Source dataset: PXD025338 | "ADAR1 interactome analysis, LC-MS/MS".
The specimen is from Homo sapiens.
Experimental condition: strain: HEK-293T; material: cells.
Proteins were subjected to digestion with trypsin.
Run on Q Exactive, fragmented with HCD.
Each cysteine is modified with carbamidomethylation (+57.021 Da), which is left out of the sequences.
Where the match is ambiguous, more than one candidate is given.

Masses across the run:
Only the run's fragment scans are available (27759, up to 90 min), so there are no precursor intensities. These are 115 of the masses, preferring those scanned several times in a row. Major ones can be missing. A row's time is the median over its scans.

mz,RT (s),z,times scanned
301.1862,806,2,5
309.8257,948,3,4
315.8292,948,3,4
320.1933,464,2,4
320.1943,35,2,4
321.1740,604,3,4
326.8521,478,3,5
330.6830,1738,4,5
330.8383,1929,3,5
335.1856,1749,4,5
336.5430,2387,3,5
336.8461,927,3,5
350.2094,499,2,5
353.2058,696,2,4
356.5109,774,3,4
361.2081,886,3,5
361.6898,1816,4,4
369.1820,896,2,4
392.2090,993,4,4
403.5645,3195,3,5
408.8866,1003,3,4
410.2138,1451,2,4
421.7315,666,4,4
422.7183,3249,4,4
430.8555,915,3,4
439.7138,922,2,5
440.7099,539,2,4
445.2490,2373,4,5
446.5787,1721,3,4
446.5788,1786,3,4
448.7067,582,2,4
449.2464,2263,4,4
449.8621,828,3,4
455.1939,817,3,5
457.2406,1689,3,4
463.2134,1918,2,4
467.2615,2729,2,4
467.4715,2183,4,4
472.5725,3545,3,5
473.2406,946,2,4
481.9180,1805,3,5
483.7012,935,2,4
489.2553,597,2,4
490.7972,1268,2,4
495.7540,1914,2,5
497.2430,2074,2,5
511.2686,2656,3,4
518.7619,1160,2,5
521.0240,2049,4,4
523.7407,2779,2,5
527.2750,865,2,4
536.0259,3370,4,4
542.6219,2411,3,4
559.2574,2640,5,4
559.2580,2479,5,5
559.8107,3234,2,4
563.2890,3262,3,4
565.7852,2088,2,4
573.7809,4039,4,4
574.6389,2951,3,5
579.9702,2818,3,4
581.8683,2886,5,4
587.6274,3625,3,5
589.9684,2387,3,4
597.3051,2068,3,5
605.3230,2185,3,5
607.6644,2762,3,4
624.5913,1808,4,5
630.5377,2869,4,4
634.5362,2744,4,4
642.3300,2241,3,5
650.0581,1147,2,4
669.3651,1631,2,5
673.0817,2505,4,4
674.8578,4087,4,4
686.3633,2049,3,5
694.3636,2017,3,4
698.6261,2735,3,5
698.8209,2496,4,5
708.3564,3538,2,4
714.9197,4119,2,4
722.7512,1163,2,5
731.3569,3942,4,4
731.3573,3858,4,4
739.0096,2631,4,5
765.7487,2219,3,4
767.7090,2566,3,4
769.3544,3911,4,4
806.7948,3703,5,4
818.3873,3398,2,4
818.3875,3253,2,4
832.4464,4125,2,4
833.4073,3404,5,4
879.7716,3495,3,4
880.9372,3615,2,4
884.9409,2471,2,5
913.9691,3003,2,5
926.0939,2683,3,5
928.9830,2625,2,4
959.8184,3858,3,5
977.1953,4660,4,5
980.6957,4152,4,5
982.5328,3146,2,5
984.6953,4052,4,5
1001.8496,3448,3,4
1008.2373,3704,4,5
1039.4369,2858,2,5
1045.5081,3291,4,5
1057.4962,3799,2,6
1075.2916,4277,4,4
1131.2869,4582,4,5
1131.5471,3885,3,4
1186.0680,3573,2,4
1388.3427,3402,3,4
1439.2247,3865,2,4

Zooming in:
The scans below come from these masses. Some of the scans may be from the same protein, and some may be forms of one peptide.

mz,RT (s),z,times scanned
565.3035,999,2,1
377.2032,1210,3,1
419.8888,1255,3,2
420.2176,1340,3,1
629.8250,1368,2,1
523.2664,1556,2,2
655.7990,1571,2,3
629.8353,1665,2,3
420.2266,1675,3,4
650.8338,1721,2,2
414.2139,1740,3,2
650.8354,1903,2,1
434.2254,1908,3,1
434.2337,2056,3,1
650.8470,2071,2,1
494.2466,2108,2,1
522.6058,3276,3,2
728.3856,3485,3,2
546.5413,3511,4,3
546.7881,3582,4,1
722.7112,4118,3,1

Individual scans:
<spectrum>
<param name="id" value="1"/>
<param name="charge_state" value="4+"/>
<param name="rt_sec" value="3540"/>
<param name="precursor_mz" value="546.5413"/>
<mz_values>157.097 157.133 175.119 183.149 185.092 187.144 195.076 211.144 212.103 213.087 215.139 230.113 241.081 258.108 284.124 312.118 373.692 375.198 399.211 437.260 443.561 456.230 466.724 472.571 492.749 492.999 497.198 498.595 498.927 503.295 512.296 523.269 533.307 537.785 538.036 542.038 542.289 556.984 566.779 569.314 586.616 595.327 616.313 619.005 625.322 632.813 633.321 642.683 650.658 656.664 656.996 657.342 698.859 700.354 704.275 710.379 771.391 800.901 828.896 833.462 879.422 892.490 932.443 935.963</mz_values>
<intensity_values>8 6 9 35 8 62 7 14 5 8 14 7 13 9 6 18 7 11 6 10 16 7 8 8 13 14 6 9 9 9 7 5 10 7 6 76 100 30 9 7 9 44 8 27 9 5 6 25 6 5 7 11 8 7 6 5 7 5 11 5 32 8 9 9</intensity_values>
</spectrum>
ID: QEAADAALRVLIGENEKAER - 99%
Ions assigned:
175.119	y1
375.198	y3
503.295	y4
373.692	y6(2+)
932.443	y8
466.724	y8(2+)
523.269	y9(2+)
533.307	y14(3+)
556.984	y15(3+)
892.490	y16(2+)
595.327	y16(3+)
619.005	y17(3+)
642.683	y18(3+)
258.108	b2
241.081	b2-17
312.118	b3-17
497.198	b5-18
710.379	b14-18(2+)
230.113	a2
542.038	prec-18(4+)
542.289	prec-17(4+)

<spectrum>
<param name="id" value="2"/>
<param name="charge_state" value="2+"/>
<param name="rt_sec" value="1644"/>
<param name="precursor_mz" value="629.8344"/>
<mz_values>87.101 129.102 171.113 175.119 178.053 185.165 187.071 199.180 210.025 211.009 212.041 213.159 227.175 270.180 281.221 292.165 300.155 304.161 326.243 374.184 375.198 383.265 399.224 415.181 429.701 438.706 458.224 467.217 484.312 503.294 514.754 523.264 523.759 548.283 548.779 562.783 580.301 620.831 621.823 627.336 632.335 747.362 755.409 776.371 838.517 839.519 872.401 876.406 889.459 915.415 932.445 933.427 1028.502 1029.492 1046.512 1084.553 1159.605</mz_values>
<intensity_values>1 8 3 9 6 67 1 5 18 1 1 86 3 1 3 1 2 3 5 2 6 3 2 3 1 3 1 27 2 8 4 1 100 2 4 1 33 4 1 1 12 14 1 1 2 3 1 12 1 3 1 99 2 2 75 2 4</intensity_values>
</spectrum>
Against scan 1, the neutral mass is about 924.48 Da lighter. Shared peaks include that scan's y1, y3 and y4.
ID: VLIGEN(+0.98)EKAER - 99%
Ions assigned:
175.119	y1
304.161	y2
375.198	y3
503.294	y4
632.335	y5
747.362	y6
374.184	y6(2+)
876.406	y7
438.706	y7(2+)
933.427	y8
467.217	y8(2+)
1046.512	y9
523.759	y9(2+)
1159.605	y10
580.301	y10(2+)
213.159	b2
326.243	b3
383.265	b4
627.336	b6
1084.553	b10
429.701	y7-18(2+)
915.415	y8-18
1028.502	y9-18
1029.492	y9-17
514.754	y9-18(2+)
185.165	a2
620.831	prec-18(2+)
171.113	internal-IG
187.071	internal-GE
199.180	internal-LI-28
227.175	internal-LI
300.155	internal-IGE
415.181	internal-IGEN(+0.98)
458.224	internal-EKAE

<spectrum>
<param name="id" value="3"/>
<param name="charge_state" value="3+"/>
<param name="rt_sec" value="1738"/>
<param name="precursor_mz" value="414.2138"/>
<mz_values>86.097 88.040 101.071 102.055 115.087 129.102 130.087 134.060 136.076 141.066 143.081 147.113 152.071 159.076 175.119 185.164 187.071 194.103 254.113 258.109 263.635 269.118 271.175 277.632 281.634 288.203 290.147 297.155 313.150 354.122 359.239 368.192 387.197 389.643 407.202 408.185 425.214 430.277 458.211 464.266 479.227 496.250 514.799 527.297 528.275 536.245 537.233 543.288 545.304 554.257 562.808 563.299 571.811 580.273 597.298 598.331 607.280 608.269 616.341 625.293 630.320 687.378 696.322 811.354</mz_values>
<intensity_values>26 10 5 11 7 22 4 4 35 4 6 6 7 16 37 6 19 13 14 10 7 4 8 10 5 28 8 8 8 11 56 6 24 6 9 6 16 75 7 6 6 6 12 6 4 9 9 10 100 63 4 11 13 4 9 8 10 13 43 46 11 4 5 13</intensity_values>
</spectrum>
ID: (-17.03)-QGKQEAADAALR - 99%
Ions assigned:
175.119	y1
288.203	y2
359.239	y3
430.277	y4
545.304	y5
616.341	y6
687.378	y7
297.155	b3
425.214	b4
554.257	b5
277.632	b5(2+)
625.293	b6
313.150	b6(2+)
811.354	b8
271.175	y2-17
527.297	y5-18
528.275	y5-17
598.331	y6-18
407.202	b4-18
408.185	b4-17
536.245	b5-18
537.233	b5-17
269.118	b5-17(2+)
607.280	b6-18
608.269	b6-17
141.066	a2
597.298	a6
115.087	internal-AA-28
143.081	internal-AA
159.076	internal-AD-28
187.071	internal-AD
258.109	internal-QE
86.097	imm. L/I
88.040	imm. D
101.071	imm. Q
102.055	imm. E

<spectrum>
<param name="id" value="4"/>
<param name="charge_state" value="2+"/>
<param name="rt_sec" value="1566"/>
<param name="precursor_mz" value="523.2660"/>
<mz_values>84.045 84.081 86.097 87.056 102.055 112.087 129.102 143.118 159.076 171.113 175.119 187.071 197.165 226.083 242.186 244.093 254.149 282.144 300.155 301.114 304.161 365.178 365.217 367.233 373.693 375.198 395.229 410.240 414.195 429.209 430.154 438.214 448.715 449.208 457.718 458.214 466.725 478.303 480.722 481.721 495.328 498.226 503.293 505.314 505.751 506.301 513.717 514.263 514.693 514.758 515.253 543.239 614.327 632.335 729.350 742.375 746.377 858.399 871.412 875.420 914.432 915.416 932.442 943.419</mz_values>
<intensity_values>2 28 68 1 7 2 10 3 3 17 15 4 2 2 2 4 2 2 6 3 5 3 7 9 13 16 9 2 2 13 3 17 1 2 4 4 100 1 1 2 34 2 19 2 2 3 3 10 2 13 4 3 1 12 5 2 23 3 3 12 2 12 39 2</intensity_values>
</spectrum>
Compared with scan 1, the neutral mass is about 1137.62 Da lighter. The peaks in common include that scan's y1, y3, y4, y6(2+), y8 and y8(2+).
ID: IGENEKAER - 99%
Ions assigned:
175.119	y1
304.161	y2
375.198	y3
503.293	y4
632.335	y5
746.377	y6
373.693	y6(2+)
875.420	y7
438.214	y7(2+)
932.442	y8
466.725	y8(2+)
171.113	b2
300.155	b3
414.195	b4
543.239	b5
742.375	b7
871.412	b8
614.327	y5-18
729.350	y6-17
365.178	y6-17(2+)
858.399	y7-17
429.209	y7-18(2+)
914.432	y8-18
915.416	y8-17
457.718	y8-18(2+)
458.214	y8-17(2+)
282.144	b3-18
143.118	a2
514.263	prec-18(2+)
514.758	prec-17(2+)
159.076	internal-GE-28
187.071	internal-GE
226.083	internal-EN-18
244.093	internal-EN
301.114	internal-GEN
430.154	internal-GENE
84.045	imm. E-18
84.081	imm. K-17
86.097	imm. L/I
87.056	imm. N
102.055	imm. E
112.087	imm. R-17

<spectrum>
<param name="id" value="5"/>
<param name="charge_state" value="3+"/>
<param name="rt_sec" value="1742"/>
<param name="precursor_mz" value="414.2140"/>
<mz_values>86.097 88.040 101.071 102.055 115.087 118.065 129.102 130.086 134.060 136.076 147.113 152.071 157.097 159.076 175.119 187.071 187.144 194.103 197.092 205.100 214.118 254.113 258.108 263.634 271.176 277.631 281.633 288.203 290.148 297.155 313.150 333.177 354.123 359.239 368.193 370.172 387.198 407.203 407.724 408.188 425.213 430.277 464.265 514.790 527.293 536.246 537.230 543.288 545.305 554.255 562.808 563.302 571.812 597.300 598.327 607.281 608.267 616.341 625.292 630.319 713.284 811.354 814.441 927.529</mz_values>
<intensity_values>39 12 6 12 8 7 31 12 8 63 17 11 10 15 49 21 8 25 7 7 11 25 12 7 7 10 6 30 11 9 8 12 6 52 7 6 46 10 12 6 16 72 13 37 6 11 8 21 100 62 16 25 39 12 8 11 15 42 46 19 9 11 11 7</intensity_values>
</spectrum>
Same precursor as scan 3 and at about the same time. Recurring here: that scan's b6(2+), b8, y1, y2, y3, y4, y5 and y6.
ID: (-17.03)-QGKQEAADAALR - 99%
Ions assigned:
175.119	y1
288.203	y2
359.239	y3
430.277	y4
545.305	y5
616.341	y6
297.155	b3
425.213	b4
554.255	b5
277.631	b5(2+)
625.292	b6
313.150	b6(2+)
811.354	b8
271.176	y2-17
527.293	y5-18
598.327	y6-18
407.203	b4-18
408.188	b4-17
536.246	b5-18
537.230	b5-17
607.281	b6-18
608.267	b6-17
597.300	a6
159.076	internal-AD-28
187.071	internal-AD
258.108	internal-QE
86.097	imm. L/I
88.040	imm. D
101.071	imm. Q
102.055	imm. E

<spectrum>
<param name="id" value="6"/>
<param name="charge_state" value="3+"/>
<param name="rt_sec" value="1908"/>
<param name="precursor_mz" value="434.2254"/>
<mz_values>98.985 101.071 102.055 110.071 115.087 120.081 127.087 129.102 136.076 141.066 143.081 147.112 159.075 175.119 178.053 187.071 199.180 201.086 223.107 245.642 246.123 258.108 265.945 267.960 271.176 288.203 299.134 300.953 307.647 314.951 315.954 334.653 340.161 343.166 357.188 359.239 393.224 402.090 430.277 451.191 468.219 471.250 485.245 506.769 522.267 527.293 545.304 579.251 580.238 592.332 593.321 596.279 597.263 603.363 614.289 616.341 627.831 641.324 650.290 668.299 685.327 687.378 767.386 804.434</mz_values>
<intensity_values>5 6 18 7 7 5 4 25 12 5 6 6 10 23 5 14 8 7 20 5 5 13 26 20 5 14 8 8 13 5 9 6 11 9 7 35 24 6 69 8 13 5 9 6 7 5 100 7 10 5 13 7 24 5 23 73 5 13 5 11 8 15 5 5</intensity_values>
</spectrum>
Compared with scan 5, the neutral mass is about 60.03 Da heavier. Shared peaks include that scan's y1, y2, y3, y4, y5 and y6. Moved by the same mass, divided by the ion's charge: scan 5's b3 to 357.188, b4 to 485.245, b5 to 614.289, b5(2+) to 307.647, b6 to 685.327.
ID: (+43.01)-QGKQEAADAALR - 75%; else QGK(+43.01)QEAADAALR - 15%
Positional isomers that this scan does not fully resolve.
Ions assigned for the first candidate:
175.119	y1
288.203	y2
359.239	y3
430.277	y4
545.304	y5
616.341	y6
687.378	y7
357.188	b3
485.245	b4
614.289	b5
307.647	b5(2+)
685.327	b6
343.166	b6(2+)
271.176	y2-17
527.293	y5-18
340.161	b3-17
468.219	b4-17
596.279	b5-18
597.263	b5-17
299.134	b5-17(2+)
668.299	b6-17
334.653	b6-17(2+)
115.087	internal-AA-28
143.081	internal-AA
159.075	internal-AD-28
187.071	internal-AD
201.086	internal-EA
258.108	internal-QE
101.071	imm. Q
102.055	imm. E

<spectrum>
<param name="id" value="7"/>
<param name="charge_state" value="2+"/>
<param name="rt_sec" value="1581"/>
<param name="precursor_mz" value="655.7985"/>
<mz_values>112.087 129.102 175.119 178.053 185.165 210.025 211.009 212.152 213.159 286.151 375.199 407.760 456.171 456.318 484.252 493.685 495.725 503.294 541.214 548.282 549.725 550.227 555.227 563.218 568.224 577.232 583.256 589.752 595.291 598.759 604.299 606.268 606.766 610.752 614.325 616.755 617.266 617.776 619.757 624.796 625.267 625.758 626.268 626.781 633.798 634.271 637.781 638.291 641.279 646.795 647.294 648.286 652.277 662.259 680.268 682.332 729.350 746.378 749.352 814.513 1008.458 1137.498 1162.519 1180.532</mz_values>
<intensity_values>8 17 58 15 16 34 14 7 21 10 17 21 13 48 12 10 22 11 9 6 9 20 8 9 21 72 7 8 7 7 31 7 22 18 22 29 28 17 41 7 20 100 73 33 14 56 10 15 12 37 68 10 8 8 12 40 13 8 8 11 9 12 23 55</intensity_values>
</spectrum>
Compared with scan 2, this peptide measures about 51.93 Da heavier. Shared peaks include that scan's b2, y1, y3 and y4. Moved by the same mass, divided by the ion's charge: scan 2's y9(2+) to 549.725, y10(2+) to 606.268.
ID: VLIGENEKAER with an iron(III) ion in place of three protons (+52.911 Da); the site is not settled - 90%
Ions assigned:
175.119	y1
375.199	y3
503.294	y4
746.378	y6
549.725	y9(2+)
606.268	y10(2+)
213.159	b2
286.151	y2-18
614.325	y5-18
729.350	y6-17
541.214	y9-17(2+)
185.165	a2
646.795	prec-18(2+)
112.087	imm. R-17

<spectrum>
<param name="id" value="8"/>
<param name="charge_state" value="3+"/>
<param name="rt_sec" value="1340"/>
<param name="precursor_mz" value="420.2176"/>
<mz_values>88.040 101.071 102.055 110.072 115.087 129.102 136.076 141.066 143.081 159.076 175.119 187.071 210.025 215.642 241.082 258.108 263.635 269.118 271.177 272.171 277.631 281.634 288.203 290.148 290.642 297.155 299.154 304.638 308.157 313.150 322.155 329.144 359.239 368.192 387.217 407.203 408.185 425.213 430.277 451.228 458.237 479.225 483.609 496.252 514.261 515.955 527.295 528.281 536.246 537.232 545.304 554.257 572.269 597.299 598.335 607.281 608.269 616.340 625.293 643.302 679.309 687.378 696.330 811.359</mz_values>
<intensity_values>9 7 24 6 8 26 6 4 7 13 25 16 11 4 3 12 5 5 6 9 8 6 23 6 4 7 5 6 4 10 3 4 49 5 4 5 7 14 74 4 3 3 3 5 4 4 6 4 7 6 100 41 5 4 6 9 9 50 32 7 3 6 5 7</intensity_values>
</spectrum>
Compared with scan 5, the neutral mass is about 18.01 Da heavier. The peaks in common include scan 5's y1, y2, y3, y4, y5 and y6. Shifted by that mass, divided by the ion's charge: scan 5's b5 to 572.269, b6 to 643.302, b6(2+) to 322.155.
ID: Q(+0.98)GKQEAADAALR - 98%
Ions assigned:
175.119	y1
288.203	y2
359.239	y3
430.277	y4
215.642	y4(2+)
545.304	y5
616.340	y6
687.378	y7
187.071	b2
572.269	b5
643.302	b6
322.155	b6(2+)
271.177	y2-17
527.295	y5-18
528.281	y5-17
598.335	y6-18
297.155	b3-18
425.213	b4-18
554.257	b5-18
277.631	b5-18(2+)
625.293	b6-18
313.150	b6-18(2+)
696.330	b7-18
811.359	b8-18
102.055	a1
159.076	a2
115.087	internal-AA-28
143.081	internal-AA
258.108	internal-QE
329.144	internal-QEA
88.040	imm. D
101.071	imm. Q

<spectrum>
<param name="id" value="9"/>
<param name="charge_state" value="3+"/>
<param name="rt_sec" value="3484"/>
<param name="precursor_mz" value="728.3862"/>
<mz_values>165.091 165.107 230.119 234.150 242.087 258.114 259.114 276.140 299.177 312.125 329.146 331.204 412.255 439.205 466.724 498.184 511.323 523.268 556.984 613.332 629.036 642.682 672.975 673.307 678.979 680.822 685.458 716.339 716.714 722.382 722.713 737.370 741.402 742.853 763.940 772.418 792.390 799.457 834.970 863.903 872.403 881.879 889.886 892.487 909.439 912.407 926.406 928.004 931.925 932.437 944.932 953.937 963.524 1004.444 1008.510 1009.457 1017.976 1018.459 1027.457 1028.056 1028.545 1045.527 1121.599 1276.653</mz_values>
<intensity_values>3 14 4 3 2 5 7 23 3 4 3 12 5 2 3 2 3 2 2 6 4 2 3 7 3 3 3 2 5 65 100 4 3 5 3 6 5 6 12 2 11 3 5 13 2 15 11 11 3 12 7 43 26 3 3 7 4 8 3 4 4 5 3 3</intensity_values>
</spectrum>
The same neutral mass as scan 1, in a different charge state. The peaks in common include scan 1's y8, y8(2+), y9(2+), y16(2+) and y18(3+).
ID: QEAADAALRVLIGENEKAER - 90%
Ions assigned:
932.437	y8
466.724	y8(2+)
1045.527	y9
523.268	y9(2+)
763.940	y13(2+)
799.457	y14(2+)
834.970	y15(2+)
892.487	y16(2+)
928.004	y17(2+)
963.524	y18(2+)
642.682	y18(3+)
1028.056	y19(2+)
329.146	b3
498.184	b5-17
909.439	b9-17
1008.510	b10-17
1121.599	b11-17
722.382	prec-18(3+)
722.713	prec-17(3+)

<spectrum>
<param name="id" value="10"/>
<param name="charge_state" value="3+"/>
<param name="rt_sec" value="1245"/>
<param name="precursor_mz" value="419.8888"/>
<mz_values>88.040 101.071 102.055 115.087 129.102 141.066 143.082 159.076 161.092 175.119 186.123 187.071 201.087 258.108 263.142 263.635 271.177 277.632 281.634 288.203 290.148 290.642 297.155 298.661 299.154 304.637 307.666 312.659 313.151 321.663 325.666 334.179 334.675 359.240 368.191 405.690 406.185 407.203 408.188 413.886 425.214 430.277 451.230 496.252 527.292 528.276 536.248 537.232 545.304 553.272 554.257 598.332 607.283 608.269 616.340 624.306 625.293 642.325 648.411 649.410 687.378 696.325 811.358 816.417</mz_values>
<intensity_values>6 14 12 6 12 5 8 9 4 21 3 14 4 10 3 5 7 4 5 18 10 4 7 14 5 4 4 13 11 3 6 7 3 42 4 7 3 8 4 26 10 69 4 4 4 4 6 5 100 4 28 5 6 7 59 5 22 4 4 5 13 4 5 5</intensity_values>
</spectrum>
Compared with scan 8, the neutral mass is about 0.99 Da lighter. Recurring here: that scan's y1, y2, y3, y4, y5, y6 and y7. Shifted by that mass, divided by the ion's charge: scan 8's b6 to 642.325, b6(2+) to 321.663.
ID: QGKQEAADAALR - 99%
Ions assigned:
175.119	y1
288.203	y2
359.240	y3
430.277	y4
545.304	y5
616.340	y6
687.378	y7
816.417	y8
642.325	b6
321.663	b6(2+)
271.177	y2-17
527.292	y5-18
528.276	y5-17
598.332	y6-18
297.155	b3-17
425.214	b4-17
553.272	b5-18
554.257	b5-17
277.632	b5-17(2+)
624.306	b6-18
625.293	b6-17
312.659	b6-18(2+)
313.151	b6-17(2+)
696.325	b7-17
811.358	b8-17
405.690	b8-18(2+)
406.185	b8-17(2+)
101.071	a1
413.886	prec-18(3+)
115.087	internal-AA-28
143.082	internal-AA
159.076	internal-AD-28
186.123	internal-GK
187.071	internal-AD
201.087	internal-EA
258.108	internal-QE
88.040	imm. D
102.055	imm. E

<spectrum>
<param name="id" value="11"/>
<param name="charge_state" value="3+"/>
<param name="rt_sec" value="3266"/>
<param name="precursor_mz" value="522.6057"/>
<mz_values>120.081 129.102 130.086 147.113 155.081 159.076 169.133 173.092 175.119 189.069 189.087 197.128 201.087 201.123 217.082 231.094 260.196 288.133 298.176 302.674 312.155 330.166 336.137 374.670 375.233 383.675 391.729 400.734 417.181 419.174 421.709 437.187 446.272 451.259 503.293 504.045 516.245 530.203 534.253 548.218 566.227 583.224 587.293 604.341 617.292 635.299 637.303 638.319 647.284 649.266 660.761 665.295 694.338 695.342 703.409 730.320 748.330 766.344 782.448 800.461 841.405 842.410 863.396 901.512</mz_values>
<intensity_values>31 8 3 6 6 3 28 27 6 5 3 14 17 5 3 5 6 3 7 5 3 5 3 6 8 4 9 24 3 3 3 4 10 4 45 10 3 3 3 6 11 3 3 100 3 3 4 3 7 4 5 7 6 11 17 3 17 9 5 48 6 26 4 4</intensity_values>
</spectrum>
ID: MGFTEVTPVTGASLR - 99%
Ions assigned:
175.119	y1
375.233	y3
446.272	y4
503.293	y5
604.341	y6
302.674	y6(2+)
703.409	y7
800.461	y8
400.734	y8(2+)
901.512	y9
451.259	y9(2+)
189.069	b2
336.137	b3
437.187	b4
566.227	b5
665.295	b6
766.344	b7
863.396	b8
782.448	y8-18
391.729	y8-18(2+)
419.174	b4-18
548.218	b5-18
647.284	b6-18
748.330	b7-18
637.303	a6
159.076	internal-TG
169.133	internal-PV-28
197.128	internal-PV
201.123	internal-VT
298.176	internal-VTP
312.155	internal-TEV-18
330.166	internal-TEV
120.081	imm. F

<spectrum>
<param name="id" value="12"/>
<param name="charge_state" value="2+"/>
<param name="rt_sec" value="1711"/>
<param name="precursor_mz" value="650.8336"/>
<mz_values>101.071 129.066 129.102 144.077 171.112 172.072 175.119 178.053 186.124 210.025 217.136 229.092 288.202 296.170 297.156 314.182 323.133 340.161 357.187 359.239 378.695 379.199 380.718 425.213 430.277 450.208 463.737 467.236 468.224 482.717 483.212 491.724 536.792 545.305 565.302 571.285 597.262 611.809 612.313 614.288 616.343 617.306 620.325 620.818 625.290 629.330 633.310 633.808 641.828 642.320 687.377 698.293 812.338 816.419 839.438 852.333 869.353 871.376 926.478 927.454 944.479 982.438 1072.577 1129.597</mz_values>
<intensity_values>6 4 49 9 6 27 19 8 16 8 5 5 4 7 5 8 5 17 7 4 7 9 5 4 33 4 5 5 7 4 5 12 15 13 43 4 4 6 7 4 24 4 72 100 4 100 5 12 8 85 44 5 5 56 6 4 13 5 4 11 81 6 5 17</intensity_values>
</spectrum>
Relative to scan 10, this peptide measures about 43.01 Da heavier. The peaks in common include that scan's y1, y2, y3, y4, y5, y6, y7 and y8.
ID: (+43.01)-QGKQEAADAALR - 85%
Ions assigned:
175.119	y1
288.202	y2
359.239	y3
430.277	y4
545.305	y5
616.343	y6
687.377	y7
816.419	y8
944.479	y9
1072.577	y10
536.792	y10(2+)
1129.597	y11
565.302	y11(2+)
172.072	b1
229.092	b2
357.187	b3
614.288	b5
926.478	y9-18
927.454	y9-17
463.737	y9-18(2+)
340.161	b3-17
467.236	b4-18
468.224	b4-17
597.262	b5-17
144.077	a1
641.828	prec-18(2+)
642.320	prec-17(2+)
186.124	internal-GK
314.182	internal-GKQ
101.071	imm. Q

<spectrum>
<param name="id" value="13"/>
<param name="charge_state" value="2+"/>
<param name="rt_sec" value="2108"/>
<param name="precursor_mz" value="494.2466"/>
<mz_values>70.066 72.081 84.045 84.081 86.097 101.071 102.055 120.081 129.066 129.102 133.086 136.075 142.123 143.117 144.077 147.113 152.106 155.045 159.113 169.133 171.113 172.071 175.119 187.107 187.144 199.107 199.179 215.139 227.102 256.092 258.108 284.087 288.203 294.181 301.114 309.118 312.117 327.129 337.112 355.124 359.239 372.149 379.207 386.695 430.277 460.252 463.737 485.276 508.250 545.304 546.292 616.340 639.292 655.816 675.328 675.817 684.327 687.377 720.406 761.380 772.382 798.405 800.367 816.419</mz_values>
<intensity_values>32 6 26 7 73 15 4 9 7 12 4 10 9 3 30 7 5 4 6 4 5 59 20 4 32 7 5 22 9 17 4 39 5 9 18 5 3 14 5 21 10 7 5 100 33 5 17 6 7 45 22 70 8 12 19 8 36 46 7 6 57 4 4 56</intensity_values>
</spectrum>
Compared with scan 12, the neutral mass is about 313.17 Da lighter. Recurring here: scan 12's y1, y2, y3, y4, y5, y6, y7 and y8. Moved by the same mass: scan 12's b5 to 301.114 (b2 here).
ID: (+43.01)-QEAADAALR - 80%
Ions assigned:
175.119	y1
288.203	y2
359.239	y3
430.277	y4
545.304	y5
616.340	y6
687.377	y7
816.419	y8
172.071	b1
301.114	b2
372.149	b3
798.405	y8-18
284.087	b2-17
355.124	b3-17
144.077	a1
258.108	internal-AAD
84.045	imm. E-18
86.097	imm. L/I
101.071	imm. Q
102.055	imm. E

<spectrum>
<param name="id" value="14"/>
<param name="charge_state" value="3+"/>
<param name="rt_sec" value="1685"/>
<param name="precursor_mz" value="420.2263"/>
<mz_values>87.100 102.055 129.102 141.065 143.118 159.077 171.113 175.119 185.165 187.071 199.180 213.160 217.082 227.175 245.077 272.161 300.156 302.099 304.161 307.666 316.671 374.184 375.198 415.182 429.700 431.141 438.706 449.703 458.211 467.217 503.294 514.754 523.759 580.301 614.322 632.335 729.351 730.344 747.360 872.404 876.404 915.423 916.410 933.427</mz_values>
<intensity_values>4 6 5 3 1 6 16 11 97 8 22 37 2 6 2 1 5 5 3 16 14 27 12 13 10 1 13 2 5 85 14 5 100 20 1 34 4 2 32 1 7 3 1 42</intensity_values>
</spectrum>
The same neutral mass as scan 2, in a different charge state. The peaks in common include that scan's y6, y6(2+), y7, y7(2+), y8, y8(2+), y9(2+) and y10(2+).
ID: VLIGEN(+0.98)EKAER - 99%
Ions assigned:
175.119	y1
304.161	y2
375.198	y3
503.294	y4
632.335	y5
316.671	y5(2+)
747.360	y6
374.184	y6(2+)
876.404	y7
438.706	y7(2+)
933.427	y8
467.217	y8(2+)
523.759	y9(2+)
580.301	y10(2+)
213.160	b2
614.322	y5-18
307.666	y5-18(2+)
729.351	y6-18
429.700	y7-18(2+)
915.423	y8-18
458.211	y8-18(2+)
514.754	y9-18(2+)
185.165	a2
143.118	internal-IG-28
159.077	internal-GE-28
171.113	internal-IG
187.071	internal-GE
199.180	internal-LI-28
217.082	internal-EN(+0.98)-28
227.175	internal-LI
245.077	internal-EN(+0.98)
300.156	internal-IGE
302.099	internal-GEN(+0.98)
415.182	internal-IGEN(+0.98)
431.141	internal-GEN(+0.98)E
102.055	imm. E

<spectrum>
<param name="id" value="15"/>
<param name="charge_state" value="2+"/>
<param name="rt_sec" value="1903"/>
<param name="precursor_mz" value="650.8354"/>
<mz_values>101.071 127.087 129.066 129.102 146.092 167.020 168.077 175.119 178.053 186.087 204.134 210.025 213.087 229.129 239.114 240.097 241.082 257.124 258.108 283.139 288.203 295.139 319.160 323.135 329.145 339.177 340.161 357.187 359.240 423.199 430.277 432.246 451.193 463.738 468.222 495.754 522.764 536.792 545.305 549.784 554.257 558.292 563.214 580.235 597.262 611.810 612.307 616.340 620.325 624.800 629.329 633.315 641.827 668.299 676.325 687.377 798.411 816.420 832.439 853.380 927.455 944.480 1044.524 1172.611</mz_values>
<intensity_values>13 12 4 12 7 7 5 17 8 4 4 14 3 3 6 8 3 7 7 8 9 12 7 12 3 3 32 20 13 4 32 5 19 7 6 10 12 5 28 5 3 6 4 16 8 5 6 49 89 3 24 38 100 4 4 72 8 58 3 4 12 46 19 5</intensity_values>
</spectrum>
Same precursor as scan 12, but 3 min later. A modification may sit on another residue here, which would move the fragments between the two sites. Recurring here: scan 12's y2, y3, y4, y5, y6, y7, y8 and y9.
ID: QGK(+43.01)QEAADAALR - 90%
Ions assigned:
175.119	y1
288.203	y2
359.240	y3
430.277	y4
545.305	y5
616.340	y6
687.377	y7
816.420	y8
944.480	y9
558.292	y10(2+)
1172.611	y11
186.087	b2
357.187	b3
798.411	y8-18
927.455	y9-17
463.738	y9-18(2+)
549.784	y10-17(2+)
168.077	b2-18
339.177	b3-18
340.161	b3-17
468.222	b4-17
597.262	b5-17
668.299	b6-17
853.380	b8-18
101.071	a1
641.827	prec-18(2+)
229.129	internal-GK(+43.01)
240.097	internal-QE-18
258.108	internal-QE
329.145	internal-QEA

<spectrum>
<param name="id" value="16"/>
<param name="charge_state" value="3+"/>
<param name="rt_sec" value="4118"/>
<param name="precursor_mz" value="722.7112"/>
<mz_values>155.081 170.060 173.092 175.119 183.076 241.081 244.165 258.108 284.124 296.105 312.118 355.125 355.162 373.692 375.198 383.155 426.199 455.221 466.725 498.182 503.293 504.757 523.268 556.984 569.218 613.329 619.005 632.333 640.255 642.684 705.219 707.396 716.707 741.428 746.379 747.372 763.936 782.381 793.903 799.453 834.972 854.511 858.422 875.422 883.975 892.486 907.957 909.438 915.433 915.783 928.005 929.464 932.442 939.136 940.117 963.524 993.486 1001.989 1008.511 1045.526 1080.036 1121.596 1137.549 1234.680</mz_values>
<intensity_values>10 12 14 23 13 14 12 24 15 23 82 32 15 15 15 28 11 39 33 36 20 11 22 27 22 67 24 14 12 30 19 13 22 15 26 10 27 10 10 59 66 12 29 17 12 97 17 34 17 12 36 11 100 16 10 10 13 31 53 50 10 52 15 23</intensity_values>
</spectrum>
Relative to scan 1, the neutral mass is about 17.02 Da lighter. The peaks in common include that scan's y4, y6(2+), y8, y8(2+), y9(2+), y16(2+), y17(3+) and y18(3+). Moved by the same mass: scan 1's b2 to 241.081.
ID: (-17.03)-QEAADAALRVLIGENEKAER - 99%
Ions assigned:
175.119	y1
375.198	y3
503.293	y4
632.333	y5
746.379	y6
373.692	y6(2+)
875.422	y7
932.442	y8
466.725	y8(2+)
1045.526	y9
523.268	y9(2+)
707.396	y12(2+)
763.936	y13(2+)
799.453	y14(2+)
834.972	y15(2+)
892.486	y16(2+)
928.005	y17(2+)
619.005	y17(3+)
963.524	y18(2+)
642.684	y18(3+)
241.081	b2
312.118	b3
383.155	b4
498.182	b5
569.218	b6
640.255	b7
909.438	b9
455.221	b9(2+)
1008.511	b10
504.757	b10(2+)
1121.596	b11
1234.680	b12
883.975	y16-17(2+)
284.124	a3
355.162	a4
716.707	prec-18(3+)
258.108	internal-AAD

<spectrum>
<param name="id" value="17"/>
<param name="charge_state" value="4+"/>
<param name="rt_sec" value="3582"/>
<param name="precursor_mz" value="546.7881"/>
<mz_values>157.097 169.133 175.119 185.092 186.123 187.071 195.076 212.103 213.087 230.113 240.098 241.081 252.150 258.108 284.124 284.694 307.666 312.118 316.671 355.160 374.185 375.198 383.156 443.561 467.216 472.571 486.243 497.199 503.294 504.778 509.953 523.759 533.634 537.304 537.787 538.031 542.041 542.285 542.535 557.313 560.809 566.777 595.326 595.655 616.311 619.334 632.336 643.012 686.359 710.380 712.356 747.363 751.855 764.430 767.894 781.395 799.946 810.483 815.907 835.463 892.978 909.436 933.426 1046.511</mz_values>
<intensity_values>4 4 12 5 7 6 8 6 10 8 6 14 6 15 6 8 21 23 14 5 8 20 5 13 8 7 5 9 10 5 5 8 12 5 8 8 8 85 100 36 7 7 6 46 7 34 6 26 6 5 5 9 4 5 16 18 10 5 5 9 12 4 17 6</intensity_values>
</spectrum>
Against scan 9, the neutral mass is about 0.99 Da heavier. Shifted by that mass, divided by the ion's charge: that scan's y8 to 933.426, y8(2+) to 467.216, y9 to 1046.511, y9(2+) to 523.759, y13(2+) to 764.430.
ID: QEAADAALRVLIGEN(+0.98)EKAER - 99%
Ions assigned:
175.119	y1
375.198	y3
503.294	y4
252.150	y4(2+)
632.336	y5
316.671	y5(2+)
747.363	y6
374.185	y6(2+)
933.426	y8
467.216	y8(2+)
1046.511	y9
523.759	y9(2+)
764.430	y13(2+)
509.953	y13(3+)
799.946	y14(2+)
533.634	y14(3+)
835.463	y15(2+)
557.313	y15(3+)
892.978	y16(2+)
595.655	y16(3+)
619.334	y17(3+)
643.012	y18(3+)
258.108	b2
307.666	y5-18(2+)
240.098	b2-18
241.081	b2-17
312.118	b3-17
383.156	b4-17
497.199	b5-18
909.436	b9-17
560.809	b11-18(2+)
710.380	b14-18(2+)
767.894	b15-18(2+)
230.113	a2
542.285	prec-18(4+)
542.535	prec-17(4+)
187.071	internal-AD

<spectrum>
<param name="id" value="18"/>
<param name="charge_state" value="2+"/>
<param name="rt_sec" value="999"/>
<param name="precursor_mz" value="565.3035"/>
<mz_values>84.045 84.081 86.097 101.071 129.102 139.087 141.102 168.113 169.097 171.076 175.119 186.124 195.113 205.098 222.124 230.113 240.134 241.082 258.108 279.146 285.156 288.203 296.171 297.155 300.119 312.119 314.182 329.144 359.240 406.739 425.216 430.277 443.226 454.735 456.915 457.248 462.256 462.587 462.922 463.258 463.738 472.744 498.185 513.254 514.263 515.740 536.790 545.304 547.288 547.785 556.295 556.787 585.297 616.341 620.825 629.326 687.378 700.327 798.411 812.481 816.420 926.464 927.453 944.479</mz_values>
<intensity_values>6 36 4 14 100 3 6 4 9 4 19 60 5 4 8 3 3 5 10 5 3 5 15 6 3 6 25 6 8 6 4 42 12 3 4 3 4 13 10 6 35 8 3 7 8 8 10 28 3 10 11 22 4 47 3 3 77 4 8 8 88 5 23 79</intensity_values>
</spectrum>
Compared with scan 10, this peptide measures about 128.05 Da lighter. The peaks in common include that scan's y1, y2, y3, y4, y5, y6, y7 and y8. Moved by the same mass: scan 10's b6 to 514.263 (b5 here).
ID: GKQEAADAALR - 99%
Ions assigned:
175.119	y1
288.203	y2
359.240	y3
430.277	y4
545.304	y5
616.341	y6
687.378	y7
816.420	y8
944.479	y9
472.744	y9(2+)
536.790	y10(2+)
186.124	b2
314.182	b3
443.226	b4
514.263	b5
585.297	b6
700.327	b7
798.411	y8-18
926.464	y9-18
927.453	y9-17
463.738	y9-18(2+)
168.113	b2-18
169.097	b2-17
296.171	b3-18
297.155	b3-17
425.216	b4-18
556.295	prec-18(2+)
556.787	prec-17(2+)
230.113	internal-QE-28
258.108	internal-QE
329.144	internal-QEA
84.045	imm. E-18
84.081	imm. K-17
86.097	imm. L/I
101.071	imm. Q

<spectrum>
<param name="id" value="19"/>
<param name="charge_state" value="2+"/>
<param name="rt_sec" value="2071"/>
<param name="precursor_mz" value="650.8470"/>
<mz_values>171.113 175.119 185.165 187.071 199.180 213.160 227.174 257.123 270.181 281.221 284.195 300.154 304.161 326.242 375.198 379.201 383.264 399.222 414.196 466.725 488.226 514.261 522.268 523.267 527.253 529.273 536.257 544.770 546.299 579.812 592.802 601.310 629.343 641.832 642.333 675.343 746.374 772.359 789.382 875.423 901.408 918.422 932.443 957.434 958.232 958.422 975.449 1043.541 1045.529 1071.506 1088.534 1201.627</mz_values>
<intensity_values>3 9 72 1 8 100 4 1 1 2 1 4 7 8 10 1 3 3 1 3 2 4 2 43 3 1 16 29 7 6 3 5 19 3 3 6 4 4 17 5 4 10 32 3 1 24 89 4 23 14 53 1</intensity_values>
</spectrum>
Compared with scan 7, the neutral mass is about 9.90 Da lighter. Recurring here: that scan's b2, y1 and y3. Moved by the same mass, divided by the ion's charge: scan 7's y9(2+) to 544.770, y10(2+) to 601.310.
ID: VLIGENEK(+43.01)AER - 90%
Ions assigned:
175.119	y1
304.161	y2
375.198	y3
546.299	y4
675.343	y5
789.382	y6
918.422	y7
975.449	y8
488.226	y8(2+)
1088.534	y9
544.770	y9(2+)
1201.627	y10
601.310	y10(2+)
213.160	b2
326.242	b3
383.264	b4
529.273	y4-17
772.359	y6-17
901.408	y7-17
957.434	y8-18
958.422	y8-17
1071.506	y9-17
536.257	y9-17(2+)
592.802	y10-17(2+)
185.165	a2
641.832	prec-18(2+)
642.333	prec-17(2+)
171.113	internal-IG
187.071	internal-GE
199.180	internal-LI-28
227.174	internal-LI
284.195	internal-LIG
300.154	internal-IGE
414.196	internal-IGEN

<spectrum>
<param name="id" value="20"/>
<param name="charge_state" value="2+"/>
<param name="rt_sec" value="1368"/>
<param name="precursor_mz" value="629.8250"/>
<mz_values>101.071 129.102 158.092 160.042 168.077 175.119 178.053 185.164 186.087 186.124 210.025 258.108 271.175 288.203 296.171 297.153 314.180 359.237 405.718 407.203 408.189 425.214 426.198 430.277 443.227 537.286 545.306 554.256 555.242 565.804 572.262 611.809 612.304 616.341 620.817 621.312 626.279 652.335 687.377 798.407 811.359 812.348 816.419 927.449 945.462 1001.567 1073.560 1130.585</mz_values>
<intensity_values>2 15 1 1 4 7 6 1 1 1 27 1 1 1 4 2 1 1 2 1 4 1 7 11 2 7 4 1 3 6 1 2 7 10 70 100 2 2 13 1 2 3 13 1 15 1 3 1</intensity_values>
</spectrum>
The same neutral mass as scan 8, at another charge and at about the same time. A modification may sit on another residue here, which would move the fragments between the two sites. Recurring here: scan 8's b5, y1, y2, y3, y4, y5, y6 and y7.
ID: QGKQ(+0.98)EAADAALR - 99%
Ions assigned:
175.119	y1
288.203	y2
359.237	y3
430.277	y4
545.306	y5
616.341	y6
687.377	y7
816.419	y8
945.462	y9
1073.560	y10
537.286	y10(2+)
1130.585	y11
186.087	b2
314.180	b3
443.227	b4
572.262	b5
271.175	y2-17
798.407	y8-18
927.449	y9-18
168.077	b2-18
296.171	b3-18
297.153	b3-17
425.214	b4-18
426.198	b4-17
554.256	b5-18
555.242	b5-17
626.279	b6-17
811.359	b8-18
812.348	b8-17
101.071	a1
158.092	a2
620.817	prec-18(2+)
621.312	prec-17(2+)
186.124	internal-GK
258.108	internal-AAD

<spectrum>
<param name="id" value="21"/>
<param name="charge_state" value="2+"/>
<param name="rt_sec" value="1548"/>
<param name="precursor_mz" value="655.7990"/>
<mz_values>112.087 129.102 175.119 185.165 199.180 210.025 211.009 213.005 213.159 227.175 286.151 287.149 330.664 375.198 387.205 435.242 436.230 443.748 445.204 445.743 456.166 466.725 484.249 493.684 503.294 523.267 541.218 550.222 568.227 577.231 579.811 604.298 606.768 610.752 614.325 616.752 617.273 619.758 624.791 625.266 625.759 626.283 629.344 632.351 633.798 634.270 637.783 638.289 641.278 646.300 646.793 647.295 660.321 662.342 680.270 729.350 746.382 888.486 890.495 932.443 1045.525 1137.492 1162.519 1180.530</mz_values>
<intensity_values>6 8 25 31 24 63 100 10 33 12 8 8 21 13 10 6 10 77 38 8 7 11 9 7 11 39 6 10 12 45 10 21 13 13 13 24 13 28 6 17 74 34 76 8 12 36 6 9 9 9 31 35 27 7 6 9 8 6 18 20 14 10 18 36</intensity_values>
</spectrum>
Same neutral mass and time as scan 7, whose b2, y3, y4 and y6 recur. So it is probably the same peptide, although on its own this scan gives no match.
ID: no reliable match

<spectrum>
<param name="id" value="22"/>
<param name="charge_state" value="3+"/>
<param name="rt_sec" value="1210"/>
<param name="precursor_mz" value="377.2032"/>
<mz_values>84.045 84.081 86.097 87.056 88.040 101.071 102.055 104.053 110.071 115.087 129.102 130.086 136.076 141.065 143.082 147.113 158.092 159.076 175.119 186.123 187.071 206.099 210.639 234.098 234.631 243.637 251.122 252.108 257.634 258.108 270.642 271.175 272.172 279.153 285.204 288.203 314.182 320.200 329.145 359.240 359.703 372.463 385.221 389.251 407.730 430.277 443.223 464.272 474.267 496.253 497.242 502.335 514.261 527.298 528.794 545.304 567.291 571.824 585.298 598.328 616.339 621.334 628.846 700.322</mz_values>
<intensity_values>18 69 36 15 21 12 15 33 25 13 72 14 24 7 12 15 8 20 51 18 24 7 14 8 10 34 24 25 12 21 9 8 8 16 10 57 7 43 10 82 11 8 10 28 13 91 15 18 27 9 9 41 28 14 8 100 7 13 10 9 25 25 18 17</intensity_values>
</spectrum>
The same neutral mass as scan 18, at another charge, but 4 min later. Shared peaks include scan 18's b6, b7, y1, y2, y3, y4, y5 and y6.
ID: GKQEAADAALR - 99%
Ions assigned:
175.119	y1
288.203	y2
359.240	y3
430.277	y4
545.304	y5
616.339	y6
186.123	b2
314.182	b3
443.223	b4
514.261	b5
257.634	b5(2+)
585.298	b6
700.322	b7
158.092	y1-17
271.175	y2-17
527.298	y5-18
598.328	y6-18
496.253	b5-18
567.291	b6-18
115.087	internal-AA-28
143.082	internal-AA
159.076	internal-AD-28
187.071	internal-AD
258.108	internal-QE
329.145	internal-QEA
84.045	imm. E-18
84.081	imm. K-17
86.097	imm. L/I
88.040	imm. D
101.071	imm. Q
102.055	imm. E

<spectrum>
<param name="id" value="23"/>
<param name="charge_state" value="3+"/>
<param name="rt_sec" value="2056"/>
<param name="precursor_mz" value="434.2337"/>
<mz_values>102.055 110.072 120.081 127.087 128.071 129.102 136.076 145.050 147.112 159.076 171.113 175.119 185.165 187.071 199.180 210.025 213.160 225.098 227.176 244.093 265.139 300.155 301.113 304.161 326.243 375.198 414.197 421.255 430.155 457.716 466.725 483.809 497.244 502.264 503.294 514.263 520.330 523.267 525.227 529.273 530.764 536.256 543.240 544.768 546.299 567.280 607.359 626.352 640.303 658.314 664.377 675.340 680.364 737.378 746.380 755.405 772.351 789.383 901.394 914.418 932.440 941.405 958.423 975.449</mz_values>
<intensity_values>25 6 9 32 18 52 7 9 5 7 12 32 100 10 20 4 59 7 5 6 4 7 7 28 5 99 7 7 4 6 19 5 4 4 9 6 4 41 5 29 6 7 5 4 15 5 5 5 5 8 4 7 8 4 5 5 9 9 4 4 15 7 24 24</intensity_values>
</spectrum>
Same neutral mass as scan 19, at another charge and at about the same time. Shared peaks include that scan's y1, y2, y3, y4, y5, y6, y8 and y9(2+).
ID: VLIGENEK(+43.01)AER - 90%
Ions assigned:
175.119	y1
304.161	y2
375.198	y3
546.299	y4
675.340	y5
789.383	y6
975.449	y8
544.768	y9(2+)
213.160	b2
326.243	b3
626.352	b6
529.273	y4-17
265.139	y4-17(2+)
658.314	y5-17
772.351	y6-17
901.394	y7-17
958.423	y8-17
536.256	y9-17(2+)
737.378	b7-18
185.165	a2
159.076	internal-GE-28
171.113	internal-IG
187.071	internal-GE
199.180	internal-LI-28
227.176	internal-LI
244.093	internal-EN
300.155	internal-IGE
301.113	internal-GEN
414.197	internal-IGEN
430.155	internal-GENE
102.055	imm. E

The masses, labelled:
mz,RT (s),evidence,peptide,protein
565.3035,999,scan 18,GKQEAADAALR,ADAR
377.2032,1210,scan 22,GKQEAADAALR,ADAR
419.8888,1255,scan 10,QGKQEAADAALR,ADAR
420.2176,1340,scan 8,Q(+0.98)GKQEAADAALR,ADAR
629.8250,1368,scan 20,QGKQ(+0.98)EAADAALR,ADAR
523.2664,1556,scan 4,IGENEKAER,ADAR
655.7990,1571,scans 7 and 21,VLIGENEKAER + an iron(III) ion in place of three protons (+52.911 Da) (site open),ADAR
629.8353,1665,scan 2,VLIGEN(+0.98)EKAER,ADAR
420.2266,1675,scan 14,VLIGEN(+0.98)EKAER,ADAR
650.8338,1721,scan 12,(+43.01)-QGKQEAADAALR,ADAR
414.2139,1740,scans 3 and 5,(-17.03)-QGKQEAADAALR,ADAR
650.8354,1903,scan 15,QGK(+43.01)QEAADAALR,ADAR
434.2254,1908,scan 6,(+43.01)-QGKQEAADAALR (site uncertain),ADAR
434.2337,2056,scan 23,VLIGENEK(+43.01)AER,ADAR
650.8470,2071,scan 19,VLIGENEK(+43.01)AER,ADAR
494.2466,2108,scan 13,(+43.01)-QEAADAALR (uncertain),"ADAR, if the peptide is right"
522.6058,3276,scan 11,MGFTEVTPVTGASLR,ADAR
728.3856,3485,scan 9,QEAADAALRVLIGENEKAER,ADAR
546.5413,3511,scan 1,QEAADAALRVLIGENEKAER,ADAR
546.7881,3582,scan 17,QEAADAALRVLIGEN(+0.98)EKAER,ADAR
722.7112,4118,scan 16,(-17.03)-QEAADAALRVLIGENEKAER,ADAR

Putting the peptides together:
- Scans 1, 2, 3, 4, 5, 6, 7, 8, 9, 10, 11, 12, 14, 15, 16, 17, 18, 19, 20, 22 and 23: 6 peptides of Double-stranded RNA-specific adenosine deaminase (ADAR, P55265). These scans cover residues 779-816 of its 1226 residues. Scan 13 may belong here too.